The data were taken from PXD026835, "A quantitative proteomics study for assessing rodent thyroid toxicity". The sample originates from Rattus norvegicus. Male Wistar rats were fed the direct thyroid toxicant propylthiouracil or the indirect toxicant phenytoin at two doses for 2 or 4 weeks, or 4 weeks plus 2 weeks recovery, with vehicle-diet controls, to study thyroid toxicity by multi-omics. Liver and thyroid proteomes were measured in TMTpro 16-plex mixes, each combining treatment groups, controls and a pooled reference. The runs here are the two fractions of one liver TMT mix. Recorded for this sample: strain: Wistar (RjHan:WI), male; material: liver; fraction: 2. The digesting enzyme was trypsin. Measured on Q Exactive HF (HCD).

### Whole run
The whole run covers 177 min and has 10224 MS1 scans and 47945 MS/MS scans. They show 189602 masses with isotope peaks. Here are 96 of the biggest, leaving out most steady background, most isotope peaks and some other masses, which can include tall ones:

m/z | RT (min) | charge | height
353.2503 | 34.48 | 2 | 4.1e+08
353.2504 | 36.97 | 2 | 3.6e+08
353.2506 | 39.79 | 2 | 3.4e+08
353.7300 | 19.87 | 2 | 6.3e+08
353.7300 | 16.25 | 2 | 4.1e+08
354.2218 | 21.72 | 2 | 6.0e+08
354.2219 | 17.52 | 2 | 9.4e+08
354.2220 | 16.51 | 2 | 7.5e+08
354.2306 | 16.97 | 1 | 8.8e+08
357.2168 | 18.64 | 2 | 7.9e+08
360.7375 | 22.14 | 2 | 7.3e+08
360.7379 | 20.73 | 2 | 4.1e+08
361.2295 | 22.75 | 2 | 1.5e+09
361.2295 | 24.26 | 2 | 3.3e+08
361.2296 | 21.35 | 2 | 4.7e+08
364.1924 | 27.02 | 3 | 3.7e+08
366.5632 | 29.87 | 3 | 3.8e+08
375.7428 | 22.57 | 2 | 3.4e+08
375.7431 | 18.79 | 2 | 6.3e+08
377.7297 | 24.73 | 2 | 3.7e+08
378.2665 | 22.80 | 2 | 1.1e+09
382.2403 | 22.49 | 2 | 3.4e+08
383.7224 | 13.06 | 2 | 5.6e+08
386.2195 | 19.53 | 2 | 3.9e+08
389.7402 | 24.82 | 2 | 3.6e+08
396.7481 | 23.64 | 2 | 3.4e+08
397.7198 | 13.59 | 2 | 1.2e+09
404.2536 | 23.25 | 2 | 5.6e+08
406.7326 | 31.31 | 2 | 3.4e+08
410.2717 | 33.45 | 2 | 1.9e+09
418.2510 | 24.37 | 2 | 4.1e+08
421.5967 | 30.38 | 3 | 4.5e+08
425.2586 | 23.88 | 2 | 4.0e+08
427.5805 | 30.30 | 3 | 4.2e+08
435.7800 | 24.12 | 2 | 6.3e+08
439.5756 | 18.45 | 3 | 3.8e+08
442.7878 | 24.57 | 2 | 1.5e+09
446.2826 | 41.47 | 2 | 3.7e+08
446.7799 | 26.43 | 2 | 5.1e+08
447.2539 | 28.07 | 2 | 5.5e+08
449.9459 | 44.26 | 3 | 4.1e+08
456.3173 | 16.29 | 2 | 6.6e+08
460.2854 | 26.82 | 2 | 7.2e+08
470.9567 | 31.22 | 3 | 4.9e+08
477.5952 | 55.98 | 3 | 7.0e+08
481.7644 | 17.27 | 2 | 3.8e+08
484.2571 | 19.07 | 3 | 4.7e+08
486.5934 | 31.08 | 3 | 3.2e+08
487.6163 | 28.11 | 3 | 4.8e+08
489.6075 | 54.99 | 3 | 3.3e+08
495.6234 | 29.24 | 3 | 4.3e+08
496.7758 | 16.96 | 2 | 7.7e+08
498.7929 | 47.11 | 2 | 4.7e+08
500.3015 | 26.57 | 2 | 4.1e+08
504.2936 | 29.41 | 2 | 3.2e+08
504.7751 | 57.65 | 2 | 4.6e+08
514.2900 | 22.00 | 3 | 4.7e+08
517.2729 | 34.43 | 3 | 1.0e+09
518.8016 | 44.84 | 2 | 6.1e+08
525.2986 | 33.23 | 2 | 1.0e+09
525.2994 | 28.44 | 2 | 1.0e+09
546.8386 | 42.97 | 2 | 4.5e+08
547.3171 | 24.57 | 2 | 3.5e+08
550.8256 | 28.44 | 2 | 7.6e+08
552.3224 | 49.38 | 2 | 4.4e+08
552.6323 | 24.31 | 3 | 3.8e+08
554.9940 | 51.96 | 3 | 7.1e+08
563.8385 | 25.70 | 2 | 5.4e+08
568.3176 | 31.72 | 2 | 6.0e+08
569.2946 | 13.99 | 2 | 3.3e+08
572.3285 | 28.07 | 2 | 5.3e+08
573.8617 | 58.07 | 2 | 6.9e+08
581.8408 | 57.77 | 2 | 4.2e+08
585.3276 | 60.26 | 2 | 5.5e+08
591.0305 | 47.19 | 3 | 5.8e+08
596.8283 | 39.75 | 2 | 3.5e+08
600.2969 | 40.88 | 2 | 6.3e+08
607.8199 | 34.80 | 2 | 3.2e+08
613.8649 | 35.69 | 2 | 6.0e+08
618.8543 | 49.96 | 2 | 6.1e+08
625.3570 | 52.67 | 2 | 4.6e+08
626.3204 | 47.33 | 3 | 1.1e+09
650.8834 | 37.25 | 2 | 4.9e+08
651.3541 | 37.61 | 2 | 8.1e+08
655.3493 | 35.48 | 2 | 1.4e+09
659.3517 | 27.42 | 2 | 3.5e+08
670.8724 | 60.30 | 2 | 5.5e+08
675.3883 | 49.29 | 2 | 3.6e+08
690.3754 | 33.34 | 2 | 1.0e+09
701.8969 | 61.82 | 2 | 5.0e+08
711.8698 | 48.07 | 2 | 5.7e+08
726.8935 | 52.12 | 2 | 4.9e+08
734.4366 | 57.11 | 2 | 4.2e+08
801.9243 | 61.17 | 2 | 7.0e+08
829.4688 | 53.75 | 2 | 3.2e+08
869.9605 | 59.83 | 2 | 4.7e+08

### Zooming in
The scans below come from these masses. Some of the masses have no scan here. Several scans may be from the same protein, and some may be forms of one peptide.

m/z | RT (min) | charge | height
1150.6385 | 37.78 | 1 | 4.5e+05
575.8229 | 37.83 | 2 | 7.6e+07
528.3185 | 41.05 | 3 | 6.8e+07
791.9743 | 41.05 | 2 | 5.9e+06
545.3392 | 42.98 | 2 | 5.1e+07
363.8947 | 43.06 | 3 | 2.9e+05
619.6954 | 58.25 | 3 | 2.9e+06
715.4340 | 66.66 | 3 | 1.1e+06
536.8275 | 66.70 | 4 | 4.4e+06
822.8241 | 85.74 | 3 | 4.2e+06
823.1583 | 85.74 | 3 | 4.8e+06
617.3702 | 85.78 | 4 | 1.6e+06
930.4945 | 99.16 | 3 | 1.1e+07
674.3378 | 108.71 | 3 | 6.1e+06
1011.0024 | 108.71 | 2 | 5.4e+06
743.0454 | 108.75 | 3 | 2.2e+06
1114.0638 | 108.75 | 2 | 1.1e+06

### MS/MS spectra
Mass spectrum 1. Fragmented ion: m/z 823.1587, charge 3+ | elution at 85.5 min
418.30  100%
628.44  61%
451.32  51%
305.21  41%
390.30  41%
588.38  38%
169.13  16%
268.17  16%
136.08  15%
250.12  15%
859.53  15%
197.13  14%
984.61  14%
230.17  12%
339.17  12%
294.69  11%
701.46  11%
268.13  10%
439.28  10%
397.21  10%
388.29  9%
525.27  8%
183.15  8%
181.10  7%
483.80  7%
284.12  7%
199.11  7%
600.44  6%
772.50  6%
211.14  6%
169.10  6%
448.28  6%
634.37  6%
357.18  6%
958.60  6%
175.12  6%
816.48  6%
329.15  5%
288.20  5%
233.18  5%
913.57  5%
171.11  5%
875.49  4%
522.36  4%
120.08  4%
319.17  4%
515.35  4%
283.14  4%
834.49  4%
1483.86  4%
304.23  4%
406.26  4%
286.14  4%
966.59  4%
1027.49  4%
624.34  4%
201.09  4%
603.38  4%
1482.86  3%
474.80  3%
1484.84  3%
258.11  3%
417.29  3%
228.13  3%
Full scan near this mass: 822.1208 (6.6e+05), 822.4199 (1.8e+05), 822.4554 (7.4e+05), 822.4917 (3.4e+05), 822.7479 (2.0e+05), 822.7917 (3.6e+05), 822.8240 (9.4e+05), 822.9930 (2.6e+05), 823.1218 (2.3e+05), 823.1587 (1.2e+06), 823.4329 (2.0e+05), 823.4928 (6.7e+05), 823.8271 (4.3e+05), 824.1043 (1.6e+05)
What each peak is:
m/z 169.10: AP internal
m/z 169.13: PV-CO internal
m/z 171.11: VA internal
m/z 181.10: PT-H2O internal
m/z 183.15: PL-CO internal
m/z 197.13: PV internal
m/z 199.11: PT internal
m/z 201.09: AE internal
m/z 211.14: PL internal
m/z 228.13: QV internal
m/z 258.11: EQ internal
m/z 268.13: PTS-H2O internal
m/z 268.17: APV internal
m/z 286.14: PTS internal
m/z 294.69: y2²⁺
m/z 305.21: tag ion
m/z 329.15: AEQ internal
m/z 339.17: EQV-H2O internal
m/z 357.18: EQV internal
m/z 390.30: a1
m/z 397.21: PVAE internal
m/z 418.30: b1
m/z 451.32: y1
m/z 515.35: b2
m/z 525.27: PVAEQ internal
m/z 588.38: y2
m/z 600.44: a3
m/z 624.34: PVAEQV internal
m/z 628.44: b3
m/z 701.46: y3
m/z 772.50: y4
m/z 859.53: y5
m/z 913.57: b6
m/z 958.60: y6
m/z 966.59: b7-H2O
m/z 984.61: b7
m/z 1482.86: y11
m/z 1483.86: y11 13C
Best match: [+304.2071]-IPLPTSAPVAEQVSALHK[+304.2071] via the M+1 peak - 0.99

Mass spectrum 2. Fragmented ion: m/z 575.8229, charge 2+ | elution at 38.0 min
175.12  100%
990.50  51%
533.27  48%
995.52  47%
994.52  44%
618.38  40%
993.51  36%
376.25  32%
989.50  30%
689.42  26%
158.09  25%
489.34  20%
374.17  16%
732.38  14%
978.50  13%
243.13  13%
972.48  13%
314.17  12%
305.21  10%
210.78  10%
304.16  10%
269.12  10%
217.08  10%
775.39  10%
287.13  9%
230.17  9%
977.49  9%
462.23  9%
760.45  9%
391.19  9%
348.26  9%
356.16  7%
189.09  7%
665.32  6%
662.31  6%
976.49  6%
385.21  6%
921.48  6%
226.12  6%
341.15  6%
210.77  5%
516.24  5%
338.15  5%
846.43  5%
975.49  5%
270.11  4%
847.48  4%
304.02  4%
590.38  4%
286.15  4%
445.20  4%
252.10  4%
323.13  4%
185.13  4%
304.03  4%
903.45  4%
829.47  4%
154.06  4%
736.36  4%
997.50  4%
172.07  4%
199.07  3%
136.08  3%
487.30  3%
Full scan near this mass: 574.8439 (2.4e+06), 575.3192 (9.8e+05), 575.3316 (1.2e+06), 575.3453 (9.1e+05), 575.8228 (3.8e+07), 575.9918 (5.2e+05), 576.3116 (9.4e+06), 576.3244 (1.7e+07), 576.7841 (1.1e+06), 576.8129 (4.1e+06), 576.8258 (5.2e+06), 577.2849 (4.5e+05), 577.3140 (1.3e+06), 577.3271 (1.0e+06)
What each peak is:
m/z 158.09: y1-NH3
m/z 175.12: y1
m/z 189.09: SE-CO internal
m/z 199.07: SE-H2O internal
m/z 217.08: SE internal
m/z 243.13: LE internal
m/z 286.15: y2-H2O
m/z 287.13: y2-NH3
m/z 304.16: y2
m/z 305.21: tag ion
m/z 314.17: LEA internal
m/z 348.26: a1
m/z 374.17: y3-NH3
m/z 376.25: b1
m/z 385.21: LEAA internal
m/z 391.19: y3
m/z 445.20: y4-NH3
m/z 462.23: y4
m/z 489.34: b2
m/z 516.24: y5-NH3
m/z 533.27: y5
m/z 590.38: a3
m/z 618.38: b3
m/z 662.31: y6
m/z 689.42: b4
m/z 760.45: b5
m/z 775.39: y7
m/z 829.47: b6-H2O
m/z 847.48: b6
Best match: [+304.2071]-ALEAASER - 0.99
Apparently also in the isolation window: [+304.2071]-DNMALQR, charge 2, m/z 576.31; its peaks: y4 487.30, b3 665.32, y6 732.38, b4 736.36

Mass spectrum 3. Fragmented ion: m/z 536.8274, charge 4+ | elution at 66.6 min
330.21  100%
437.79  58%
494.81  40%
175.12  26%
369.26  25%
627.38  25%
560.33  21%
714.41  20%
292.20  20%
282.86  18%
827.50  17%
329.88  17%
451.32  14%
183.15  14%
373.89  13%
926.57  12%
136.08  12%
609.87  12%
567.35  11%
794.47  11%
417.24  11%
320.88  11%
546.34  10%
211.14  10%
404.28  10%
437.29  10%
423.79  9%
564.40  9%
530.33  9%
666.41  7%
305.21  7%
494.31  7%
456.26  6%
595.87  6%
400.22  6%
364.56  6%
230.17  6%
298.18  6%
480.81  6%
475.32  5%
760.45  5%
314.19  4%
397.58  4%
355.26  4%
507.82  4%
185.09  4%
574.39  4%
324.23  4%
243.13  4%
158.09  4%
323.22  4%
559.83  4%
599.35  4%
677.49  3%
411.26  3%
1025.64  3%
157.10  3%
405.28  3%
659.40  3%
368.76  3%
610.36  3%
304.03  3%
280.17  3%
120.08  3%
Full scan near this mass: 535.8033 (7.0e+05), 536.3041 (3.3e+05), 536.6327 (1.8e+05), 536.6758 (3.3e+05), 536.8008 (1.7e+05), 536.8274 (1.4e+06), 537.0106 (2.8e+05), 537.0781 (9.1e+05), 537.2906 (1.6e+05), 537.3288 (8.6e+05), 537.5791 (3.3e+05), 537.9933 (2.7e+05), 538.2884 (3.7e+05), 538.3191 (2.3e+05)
What each peak is:
m/z 157.10: SP-CO internal
m/z 158.09: y1-NH3
m/z 175.12: y1
m/z 183.15: PI-CO internal
m/z 185.09: SP internal
m/z 211.14: PI internal
m/z 243.13: LE internal
m/z 280.17: ISP-H2O internal
m/z 292.20: b2³⁺
m/z 298.18: ISP internal
m/z 305.21: tag ion
m/z 314.19: y5²⁺
m/z 324.23: PIL internal
m/z 330.21: b3³⁺
m/z 369.26: b1²⁺
m/z 373.89: b4³⁺
m/z 400.22: y3-NH3
m/z 411.26: ISPI internal
m/z 417.24: y3
m/z 437.79: b2²⁺
m/z 494.81: b3²⁺
m/z 530.33: y4
m/z 560.33: b4²⁺
m/z 609.87: b5²⁺
m/z 610.36: y5-NH3
m/z 627.38: y5
m/z 659.40: b6²⁺
m/z 714.41: y6
m/z 827.50: y7
m/z 926.57: y8
m/z 1025.64: y9
Best match: [+304.2071]-K[+304.2071]HNMVVISPILER - 0.99

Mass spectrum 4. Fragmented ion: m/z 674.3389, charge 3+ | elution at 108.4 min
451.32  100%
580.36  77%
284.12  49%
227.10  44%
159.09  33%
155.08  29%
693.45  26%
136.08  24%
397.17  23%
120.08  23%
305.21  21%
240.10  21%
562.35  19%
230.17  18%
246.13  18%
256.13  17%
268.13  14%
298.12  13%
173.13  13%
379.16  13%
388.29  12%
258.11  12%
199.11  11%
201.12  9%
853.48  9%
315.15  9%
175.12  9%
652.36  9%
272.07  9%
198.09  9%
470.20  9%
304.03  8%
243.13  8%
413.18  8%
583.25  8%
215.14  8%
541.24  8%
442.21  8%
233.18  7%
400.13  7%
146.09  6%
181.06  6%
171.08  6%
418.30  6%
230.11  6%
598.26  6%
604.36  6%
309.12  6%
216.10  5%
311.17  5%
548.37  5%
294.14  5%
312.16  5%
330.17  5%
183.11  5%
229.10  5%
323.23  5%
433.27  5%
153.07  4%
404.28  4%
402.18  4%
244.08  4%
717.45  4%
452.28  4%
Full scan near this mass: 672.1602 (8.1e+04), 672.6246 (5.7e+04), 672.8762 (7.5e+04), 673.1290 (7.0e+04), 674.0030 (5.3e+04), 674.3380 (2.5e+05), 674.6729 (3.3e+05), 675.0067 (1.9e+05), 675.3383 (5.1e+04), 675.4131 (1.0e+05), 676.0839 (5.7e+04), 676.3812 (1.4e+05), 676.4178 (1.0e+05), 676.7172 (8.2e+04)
What each peak is:
m/z 153.07: b2-H2O
m/z 159.09: imm. W
m/z 171.08: b2
m/z 268.13: b3
m/z 284.12: GPE internal
m/z 305.21: tag ion
m/z 312.16: SLE-H2O internal
m/z 330.17: SLE internal
m/z 379.16: b4-H2O
m/z 397.17: b4
m/z 402.18: WQS internal
m/z 413.18: PEW internal
m/z 451.32: y1
m/z 470.20: GPEW internal
m/z 541.24: PEWQ internal
m/z 562.35: y2-H2O
m/z 580.36: y2
m/z 583.25: b5
m/z 693.45: y3
m/z 853.48: y4
Best match: [+42.0106]-AGPEWQSLEQC[+57.0215]LEK[+304.2071] - 0.99

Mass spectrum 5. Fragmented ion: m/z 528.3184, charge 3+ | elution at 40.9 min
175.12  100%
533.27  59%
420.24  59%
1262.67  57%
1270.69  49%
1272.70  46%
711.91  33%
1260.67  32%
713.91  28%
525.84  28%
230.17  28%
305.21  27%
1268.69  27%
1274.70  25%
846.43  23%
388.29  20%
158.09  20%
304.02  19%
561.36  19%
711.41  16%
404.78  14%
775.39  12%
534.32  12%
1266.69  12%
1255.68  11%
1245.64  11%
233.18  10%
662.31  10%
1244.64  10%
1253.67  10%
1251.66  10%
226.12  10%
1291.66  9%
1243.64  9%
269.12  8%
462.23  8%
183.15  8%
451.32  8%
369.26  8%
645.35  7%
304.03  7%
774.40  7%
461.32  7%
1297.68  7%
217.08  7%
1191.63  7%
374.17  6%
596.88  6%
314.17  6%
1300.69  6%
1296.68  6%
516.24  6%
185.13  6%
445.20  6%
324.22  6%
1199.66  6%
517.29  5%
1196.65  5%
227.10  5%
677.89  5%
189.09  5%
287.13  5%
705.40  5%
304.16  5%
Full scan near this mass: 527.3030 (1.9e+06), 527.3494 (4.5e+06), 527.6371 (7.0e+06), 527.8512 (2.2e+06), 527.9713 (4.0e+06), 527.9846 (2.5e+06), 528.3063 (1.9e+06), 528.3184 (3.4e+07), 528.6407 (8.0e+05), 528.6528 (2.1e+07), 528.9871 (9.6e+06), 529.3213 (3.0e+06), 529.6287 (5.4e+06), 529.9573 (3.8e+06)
Against scan 2, the neutral mass is about 432.30 Da heavier. Shared peaks include that scan's y1, y2, y4, y5, y6 and y7.
What each peak is:
m/z 158.09: y1-NH3
m/z 175.12: y1
m/z 287.13: y2-NH3
m/z 304.16: y2
m/z 305.21: tag ion
m/z 314.17: ALE internal
m/z 369.26: b1²⁺
m/z 374.17: y3-NH3
m/z 404.78: b2²⁺
m/z 445.20: y4-NH3
m/z 461.32: b3²⁺
m/z 462.23: y4
m/z 516.24: y5-NH3
m/z 525.84: b4²⁺
m/z 533.27: y5
m/z 561.36: b5²⁺
m/z 596.88: b6²⁺
m/z 662.31: y6
m/z 775.39: y7
m/z 846.43: y8
Best match: [+304.2071]-K[+304.2071]ALEAASER - 0.99

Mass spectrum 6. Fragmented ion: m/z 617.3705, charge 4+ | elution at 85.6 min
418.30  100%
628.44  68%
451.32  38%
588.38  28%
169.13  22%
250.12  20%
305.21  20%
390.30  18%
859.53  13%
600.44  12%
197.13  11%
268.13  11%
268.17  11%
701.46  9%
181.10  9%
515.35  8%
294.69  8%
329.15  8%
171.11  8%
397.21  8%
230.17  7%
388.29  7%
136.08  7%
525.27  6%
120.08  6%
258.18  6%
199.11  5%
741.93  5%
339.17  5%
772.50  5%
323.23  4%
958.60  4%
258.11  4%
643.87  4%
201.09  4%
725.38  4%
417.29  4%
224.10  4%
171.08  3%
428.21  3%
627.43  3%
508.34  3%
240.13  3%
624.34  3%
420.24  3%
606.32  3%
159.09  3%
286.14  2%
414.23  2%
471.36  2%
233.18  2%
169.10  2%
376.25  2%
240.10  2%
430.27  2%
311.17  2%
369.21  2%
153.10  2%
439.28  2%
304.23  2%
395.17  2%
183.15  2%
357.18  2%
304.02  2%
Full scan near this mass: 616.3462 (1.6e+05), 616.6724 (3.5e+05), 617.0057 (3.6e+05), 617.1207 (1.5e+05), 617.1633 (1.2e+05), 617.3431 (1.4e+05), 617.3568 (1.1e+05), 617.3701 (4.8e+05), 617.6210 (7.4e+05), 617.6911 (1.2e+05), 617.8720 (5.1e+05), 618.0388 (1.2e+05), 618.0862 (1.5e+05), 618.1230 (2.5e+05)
What each peak is:
m/z 169.10: AP internal
m/z 169.13: PV-CO internal
m/z 171.11: VA internal
m/z 181.10: PT-H2O internal
m/z 197.13: PV internal
m/z 199.11: PT internal
m/z 201.09: AE internal
m/z 240.10: EQ-H2O internal
m/z 258.11: EQ internal
m/z 268.13: PTS-H2O internal
m/z 268.17: APV internal
m/z 286.14: PTS internal
m/z 294.69: y2²⁺
m/z 305.21: tag ion
m/z 329.15: AEQ internal
m/z 339.17: EQV-H2O internal
m/z 357.18: EQV internal
m/z 390.30: a1
m/z 397.21: PVAE internal
m/z 418.30: b1
m/z 428.21: VAEQ internal
m/z 430.27: y5²⁺
m/z 451.32: y1
m/z 515.35: b2
m/z 525.27: PVAEQ internal
m/z 588.38: y2
m/z 600.44: a3
m/z 624.34: PVAEQV internal
m/z 628.44: b3
m/z 643.87: y9²⁺
m/z 701.46: y3
m/z 741.93: y11²⁺
m/z 772.50: y4
m/z 859.53: y5
m/z 958.60: y6
Best match: [+304.2071]-IPLPTSAPVAEQVSALHK[+304.2071] - 0.99

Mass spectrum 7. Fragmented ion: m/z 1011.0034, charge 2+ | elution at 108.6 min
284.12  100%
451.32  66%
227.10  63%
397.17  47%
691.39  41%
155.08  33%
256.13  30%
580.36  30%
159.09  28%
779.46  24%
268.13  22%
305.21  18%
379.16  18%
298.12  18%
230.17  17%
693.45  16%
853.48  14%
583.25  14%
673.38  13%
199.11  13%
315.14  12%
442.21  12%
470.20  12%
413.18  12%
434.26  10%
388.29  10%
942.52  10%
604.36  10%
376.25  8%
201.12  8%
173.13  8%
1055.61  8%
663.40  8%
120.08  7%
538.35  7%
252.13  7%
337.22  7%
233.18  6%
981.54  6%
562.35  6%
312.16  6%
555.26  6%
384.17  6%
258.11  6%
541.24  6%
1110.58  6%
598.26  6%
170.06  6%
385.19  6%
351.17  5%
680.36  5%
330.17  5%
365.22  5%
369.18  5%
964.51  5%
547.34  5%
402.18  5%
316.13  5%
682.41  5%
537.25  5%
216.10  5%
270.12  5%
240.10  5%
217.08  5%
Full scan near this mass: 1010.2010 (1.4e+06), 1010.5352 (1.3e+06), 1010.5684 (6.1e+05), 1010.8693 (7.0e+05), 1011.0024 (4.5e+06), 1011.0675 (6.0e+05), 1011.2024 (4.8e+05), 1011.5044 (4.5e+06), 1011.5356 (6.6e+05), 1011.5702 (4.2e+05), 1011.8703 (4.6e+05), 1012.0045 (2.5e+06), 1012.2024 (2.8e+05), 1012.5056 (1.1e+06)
Same neutral mass as scan 4, in a different charge state and at about the same time. Recurring here: scan 4's b3, b4, b5, y1, y2, y3 and y4.
What each peak is:
m/z 159.09: imm. W
m/z 268.13: b3
m/z 284.12: GPE internal
m/z 305.21: tag ion
m/z 312.16: SLE-H2O internal
m/z 330.17: SLE internal
m/z 369.18: a4
m/z 379.16: b4-H2O
m/z 384.17: WQS-H2O internal
m/z 397.17: b4
m/z 402.18: WQS internal
m/z 413.18: PEW internal
m/z 451.32: y1
m/z 470.20: GPEW internal
m/z 541.24: PEWQ internal
m/z 555.26: a5
m/z 562.35: y2-H2O
m/z 580.36: y2
m/z 583.25: b5
m/z 693.45: y3
m/z 853.48: y4
m/z 964.51: y5-NH3
m/z 981.54: y5
m/z 1110.58: y6
Best match: [+42.0106]-AGPEWQSLEQC[+57.0215]LEK[+304.2071] - 0.99

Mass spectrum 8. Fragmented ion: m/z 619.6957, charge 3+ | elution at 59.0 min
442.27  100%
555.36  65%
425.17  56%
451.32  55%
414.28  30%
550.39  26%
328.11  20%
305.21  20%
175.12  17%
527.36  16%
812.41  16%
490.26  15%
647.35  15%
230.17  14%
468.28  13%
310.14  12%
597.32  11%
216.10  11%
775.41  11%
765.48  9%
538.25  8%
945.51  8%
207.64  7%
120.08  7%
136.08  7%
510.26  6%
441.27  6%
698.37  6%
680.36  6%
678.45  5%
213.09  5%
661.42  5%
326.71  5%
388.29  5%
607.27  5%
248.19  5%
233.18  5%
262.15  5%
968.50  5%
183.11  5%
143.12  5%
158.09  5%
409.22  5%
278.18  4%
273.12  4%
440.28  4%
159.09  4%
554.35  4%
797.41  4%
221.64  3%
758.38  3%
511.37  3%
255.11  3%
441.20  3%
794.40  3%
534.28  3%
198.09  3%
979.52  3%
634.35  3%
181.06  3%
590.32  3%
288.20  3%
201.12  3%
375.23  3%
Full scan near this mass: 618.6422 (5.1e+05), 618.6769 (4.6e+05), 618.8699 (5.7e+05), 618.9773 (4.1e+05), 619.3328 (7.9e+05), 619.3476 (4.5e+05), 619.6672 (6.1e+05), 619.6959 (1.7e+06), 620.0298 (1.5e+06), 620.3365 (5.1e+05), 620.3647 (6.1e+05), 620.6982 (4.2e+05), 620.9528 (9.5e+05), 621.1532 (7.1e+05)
What each peak is:
m/z 183.11: LS-H2O internal
m/z 198.09: SQ-H2O internal
m/z 201.12: LS internal
m/z 213.09: PD internal
m/z 216.10: SQ internal
m/z 221.64: b1²⁺
m/z 278.18: b2²⁺
m/z 305.21: tag ion
m/z 310.14: PPD internal
m/z 326.71: b3²⁺
m/z 328.11: PDD internal
m/z 375.23: b4²⁺
m/z 414.28: a1
m/z 425.17: PPDD internal
m/z 441.20: PDDL internal
m/z 442.27: b1
m/z 451.32: y1
m/z 490.26: b6²⁺
m/z 527.36: a2
m/z 538.25: PPDDL internal
m/z 550.39: y2
m/z 555.36: b2
m/z 590.32: b8²⁺
m/z 661.42: y3-NH3
m/z 678.45: y3
m/z 765.48: y4
m/z 979.52: b6
Best match: [+304.2071]-HLPPDDLSQVK[+304.2071] - 0.99

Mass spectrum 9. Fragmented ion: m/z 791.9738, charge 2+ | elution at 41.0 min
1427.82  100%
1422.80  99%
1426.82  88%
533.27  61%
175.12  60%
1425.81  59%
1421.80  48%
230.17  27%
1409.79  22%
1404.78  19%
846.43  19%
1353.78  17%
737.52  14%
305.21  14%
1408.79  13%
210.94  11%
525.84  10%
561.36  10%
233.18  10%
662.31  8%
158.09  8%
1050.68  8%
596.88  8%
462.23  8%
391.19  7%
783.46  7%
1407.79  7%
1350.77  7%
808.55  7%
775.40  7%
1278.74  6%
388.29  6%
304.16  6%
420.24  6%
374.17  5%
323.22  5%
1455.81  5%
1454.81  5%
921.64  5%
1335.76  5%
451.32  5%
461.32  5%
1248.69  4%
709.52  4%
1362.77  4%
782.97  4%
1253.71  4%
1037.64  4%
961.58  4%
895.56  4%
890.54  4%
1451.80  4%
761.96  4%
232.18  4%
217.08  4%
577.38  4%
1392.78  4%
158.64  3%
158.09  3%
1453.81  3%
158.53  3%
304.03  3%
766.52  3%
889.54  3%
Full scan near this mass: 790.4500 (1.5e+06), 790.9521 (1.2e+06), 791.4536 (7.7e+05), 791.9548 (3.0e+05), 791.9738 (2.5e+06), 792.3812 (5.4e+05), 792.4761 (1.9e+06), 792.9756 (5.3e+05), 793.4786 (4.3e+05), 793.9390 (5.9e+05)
The same neutral mass as scan 5, in a different charge state and at about the same time. The peaks in common include that scan's b6²⁺, y1, y2, y4, y5, y6, y7 and y8.
What each peak is:
m/z 158.09: y1-NH3
m/z 175.12: y1
m/z 304.16: y2
m/z 305.21: tag ion
m/z 374.17: y3-NH3
m/z 391.19: y3
m/z 462.23: y4
m/z 525.84: b4²⁺
m/z 533.27: y5
m/z 561.36: b5²⁺
m/z 596.88: b6²⁺
m/z 662.31: y6
m/z 709.52: a1
m/z 737.52: b1
m/z 775.40: y7
m/z 782.97: precursor-H2O²⁺
m/z 783.46: precursor-NH3²⁺
m/z 808.55: b2
m/z 846.43: y8
m/z 921.64: b3
m/z 1050.68: b4
Best match: [+304.2071]-K[+304.2071]ALEAASER - 0.99

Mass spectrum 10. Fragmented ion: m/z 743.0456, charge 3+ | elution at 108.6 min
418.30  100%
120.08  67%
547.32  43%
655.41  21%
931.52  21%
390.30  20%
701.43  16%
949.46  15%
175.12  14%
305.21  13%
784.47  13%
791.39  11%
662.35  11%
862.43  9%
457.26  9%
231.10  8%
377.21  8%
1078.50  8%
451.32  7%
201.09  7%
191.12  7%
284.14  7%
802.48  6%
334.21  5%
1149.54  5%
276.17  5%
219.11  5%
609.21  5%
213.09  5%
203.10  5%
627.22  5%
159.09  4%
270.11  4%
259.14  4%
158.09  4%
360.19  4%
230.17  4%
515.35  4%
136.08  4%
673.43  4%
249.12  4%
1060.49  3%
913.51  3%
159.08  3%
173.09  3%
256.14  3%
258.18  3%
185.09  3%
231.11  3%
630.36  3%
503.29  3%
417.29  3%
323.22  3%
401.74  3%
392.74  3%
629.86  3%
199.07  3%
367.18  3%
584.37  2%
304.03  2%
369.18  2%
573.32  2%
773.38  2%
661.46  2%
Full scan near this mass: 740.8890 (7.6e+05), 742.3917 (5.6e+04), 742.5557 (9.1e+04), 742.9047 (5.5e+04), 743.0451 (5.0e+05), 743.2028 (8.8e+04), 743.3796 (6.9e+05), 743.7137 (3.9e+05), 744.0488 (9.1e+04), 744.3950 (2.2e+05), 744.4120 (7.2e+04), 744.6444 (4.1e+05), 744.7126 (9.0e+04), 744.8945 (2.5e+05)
What each peak is:
m/z 120.08: imm. F
m/z 158.09: y1-NH3
m/z 159.08: SA internal
m/z 159.09: imm. W
m/z 173.09: AE-CO internal
m/z 175.12: y1
m/z 185.09: TT-H2O internal
m/z 191.12: FA-CO internal
m/z 201.09: AE internal
m/z 203.10: TT internal
m/z 213.09: TE-H2O internal
m/z 219.11: FA internal
m/z 231.10: TE internal
m/z 256.14: PW-CO internal
m/z 259.14: y2-NH3
m/z 276.17: y2
m/z 284.14: PW internal
m/z 305.21: tag ion
m/z 360.19: y3-NH3
m/z 377.21: y3
m/z 390.30: a1
m/z 418.30: b1
m/z 515.35: b2
m/z 547.32: y5
m/z 662.35: y6
m/z 673.43: a3
m/z 701.43: b3
m/z 773.38: y7-H2O
m/z 784.47: b4-H2O
m/z 791.39: y7
m/z 802.48: b4
m/z 862.43: y8
m/z 913.51: b5-H2O
m/z 931.52: b5
m/z 949.46: y9
m/z 1060.49: y10-H2O
m/z 1078.50: y10
m/z 1149.54: y11
Best match: [+304.2071]-LPWTEFAESAEDGLTTR - 0.99

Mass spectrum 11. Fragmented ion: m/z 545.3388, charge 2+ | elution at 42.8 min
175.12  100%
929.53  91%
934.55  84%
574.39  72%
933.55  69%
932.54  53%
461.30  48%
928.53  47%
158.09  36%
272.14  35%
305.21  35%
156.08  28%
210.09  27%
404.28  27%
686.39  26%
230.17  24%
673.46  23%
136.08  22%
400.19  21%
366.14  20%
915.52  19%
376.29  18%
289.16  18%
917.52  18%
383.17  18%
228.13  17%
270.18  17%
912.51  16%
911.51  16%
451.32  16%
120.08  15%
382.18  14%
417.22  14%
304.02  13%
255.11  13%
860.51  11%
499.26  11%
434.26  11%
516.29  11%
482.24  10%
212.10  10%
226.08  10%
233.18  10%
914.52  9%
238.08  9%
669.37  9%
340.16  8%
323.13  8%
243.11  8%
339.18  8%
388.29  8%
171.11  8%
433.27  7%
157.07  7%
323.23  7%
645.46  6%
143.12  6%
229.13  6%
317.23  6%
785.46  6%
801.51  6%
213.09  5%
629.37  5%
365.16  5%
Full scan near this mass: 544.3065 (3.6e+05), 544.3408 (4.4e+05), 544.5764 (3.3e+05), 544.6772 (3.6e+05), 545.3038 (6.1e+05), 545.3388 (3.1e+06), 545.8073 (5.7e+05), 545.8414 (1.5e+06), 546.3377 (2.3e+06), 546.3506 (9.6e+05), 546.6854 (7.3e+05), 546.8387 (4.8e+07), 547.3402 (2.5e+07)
What each peak is:
m/z 158.09: y1-NH3
m/z 175.12: y1
m/z 270.18: GLV internal
m/z 272.14: y2-NH3
m/z 289.16: y2
m/z 305.21: tag ion
m/z 376.29: a1
m/z 400.19: y3-NH3
m/z 404.28: b1
m/z 417.22: y3
m/z 461.30: b2
m/z 499.26: y4-NH3
m/z 516.29: y4
m/z 574.39: b3
m/z 629.37: y5
m/z 645.46: a4
m/z 669.37: y6-NH3
m/z 673.46: b4
m/z 686.39: y6
m/z 801.51: b5
Best match: [+304.2071]-VGLVQNR - 0.99

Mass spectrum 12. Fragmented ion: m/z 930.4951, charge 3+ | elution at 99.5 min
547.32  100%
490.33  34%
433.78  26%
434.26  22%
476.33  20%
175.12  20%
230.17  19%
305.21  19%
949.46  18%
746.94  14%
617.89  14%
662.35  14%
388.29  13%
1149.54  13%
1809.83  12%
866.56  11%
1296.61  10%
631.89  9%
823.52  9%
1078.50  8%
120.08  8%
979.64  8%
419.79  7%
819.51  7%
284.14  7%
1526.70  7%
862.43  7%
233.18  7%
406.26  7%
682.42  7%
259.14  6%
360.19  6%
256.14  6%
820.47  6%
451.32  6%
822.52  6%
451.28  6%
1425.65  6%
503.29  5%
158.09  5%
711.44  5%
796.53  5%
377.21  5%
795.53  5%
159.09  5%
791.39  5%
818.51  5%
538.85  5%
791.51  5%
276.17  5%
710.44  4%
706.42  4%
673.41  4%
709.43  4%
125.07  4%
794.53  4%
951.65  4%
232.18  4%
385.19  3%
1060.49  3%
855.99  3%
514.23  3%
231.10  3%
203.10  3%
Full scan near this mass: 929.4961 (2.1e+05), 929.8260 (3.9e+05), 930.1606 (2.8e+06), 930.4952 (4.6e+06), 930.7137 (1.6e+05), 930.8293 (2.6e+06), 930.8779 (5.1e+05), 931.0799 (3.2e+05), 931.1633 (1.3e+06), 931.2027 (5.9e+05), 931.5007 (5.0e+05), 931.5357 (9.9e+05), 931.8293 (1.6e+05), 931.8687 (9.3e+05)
What each peak is:
m/z 120.08: imm. F
m/z 158.09: y1-NH3
m/z 159.09: imm. W
m/z 175.12: y1
m/z 203.10: TT internal
m/z 231.10: TE internal
m/z 256.14: PW-CO internal
m/z 259.14: y2-NH3
m/z 276.17: y2
m/z 284.14: PW internal
m/z 305.21: tag ion
m/z 360.19: y3-NH3
m/z 377.21: y3
m/z 385.19: PWT internal
m/z 406.26: a1
m/z 433.78: b2²⁺
m/z 434.26: b1
m/z 490.33: b3²⁺
m/z 514.23: PWTE internal
m/z 538.85: b4²⁺
m/z 547.32: y5
m/z 631.89: b5²⁺
m/z 662.35: y6
m/z 673.41: b6-H2O²⁺
m/z 682.42: b6²⁺
m/z 746.94: b7²⁺
m/z 791.39: y7
m/z 820.47: b8²⁺
m/z 855.99: b9²⁺
m/z 862.43: y8
m/z 866.56: b2
m/z 949.46: y9
m/z 951.65: a3
m/z 979.64: b3
m/z 1060.49: y10-H2O
m/z 1078.50: y10
m/z 1149.54: y11
m/z 1296.61: y12
m/z 1425.65: y13
m/z 1526.70: y14
m/z 1809.83: y16
Best match: [+304.2071]-EK[+304.2071]LPWTEFAESAEDGLTTR via the M+1 peak - 0.99

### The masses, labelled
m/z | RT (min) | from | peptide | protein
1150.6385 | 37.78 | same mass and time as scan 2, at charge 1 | [+304.2071]-ALEAASER | Upb1
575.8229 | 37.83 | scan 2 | [+304.2071]-ALEAASER | Upb1
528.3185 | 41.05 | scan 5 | [+304.2071]-K[+304.2071]ALEAASER | Upb1
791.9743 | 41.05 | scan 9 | [+304.2071]-K[+304.2071]ALEAASER | Upb1
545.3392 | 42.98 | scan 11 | [+304.2071]-VGLVQNR | Upb1
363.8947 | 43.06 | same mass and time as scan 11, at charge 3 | [+304.2071]-VGLVQNR | Upb1
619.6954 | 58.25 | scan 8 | [+304.2071]-HLPPDDLSQVK[+304.2071] | Upb1
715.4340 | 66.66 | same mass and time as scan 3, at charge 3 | [+304.2071]-K[+304.2071]HNMVVISPILER | Upb1
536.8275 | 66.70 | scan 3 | [+304.2071]-K[+304.2071]HNMVVISPILER | Upb1
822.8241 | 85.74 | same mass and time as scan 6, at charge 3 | [+304.2071]-IPLPTSAPVAEQVSALHK[+304.2071] | Upb1
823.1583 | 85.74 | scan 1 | [+304.2071]-IPLPTSAPVAEQVSALHK[+304.2071] via the M+1 peak | Upb1
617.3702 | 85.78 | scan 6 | [+304.2071]-IPLPTSAPVAEQVSALHK[+304.2071] | Upb1
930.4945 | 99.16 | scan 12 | [+304.2071]-EK[+304.2071]LPWTEFAESAEDGLTTR via the M+1 peak | Upb1
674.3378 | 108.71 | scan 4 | [+42.0106]-AGPEWQSLEQC[+57.0215]LEK[+304.2071] | Upb1
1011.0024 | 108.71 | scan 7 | [+42.0106]-AGPEWQSLEQC[+57.0215]LEK[+304.2071] | Upb1
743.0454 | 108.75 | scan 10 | [+304.2071]-LPWTEFAESAEDGLTTR | Upb1
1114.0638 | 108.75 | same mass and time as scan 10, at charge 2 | [+304.2071]-LPWTEFAESAEDGLTTR | Upb1

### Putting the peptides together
- Scans 1, 2, 3, 4, 5, 6, 7, 8, 9, 10, 11 and 12: 9 peptides of Beta-ureidopropionase (Upb1, Q03248). These scans cover residues 2-26, 42-50, 74-98, 131-149 and 157-169 of its 393 residues.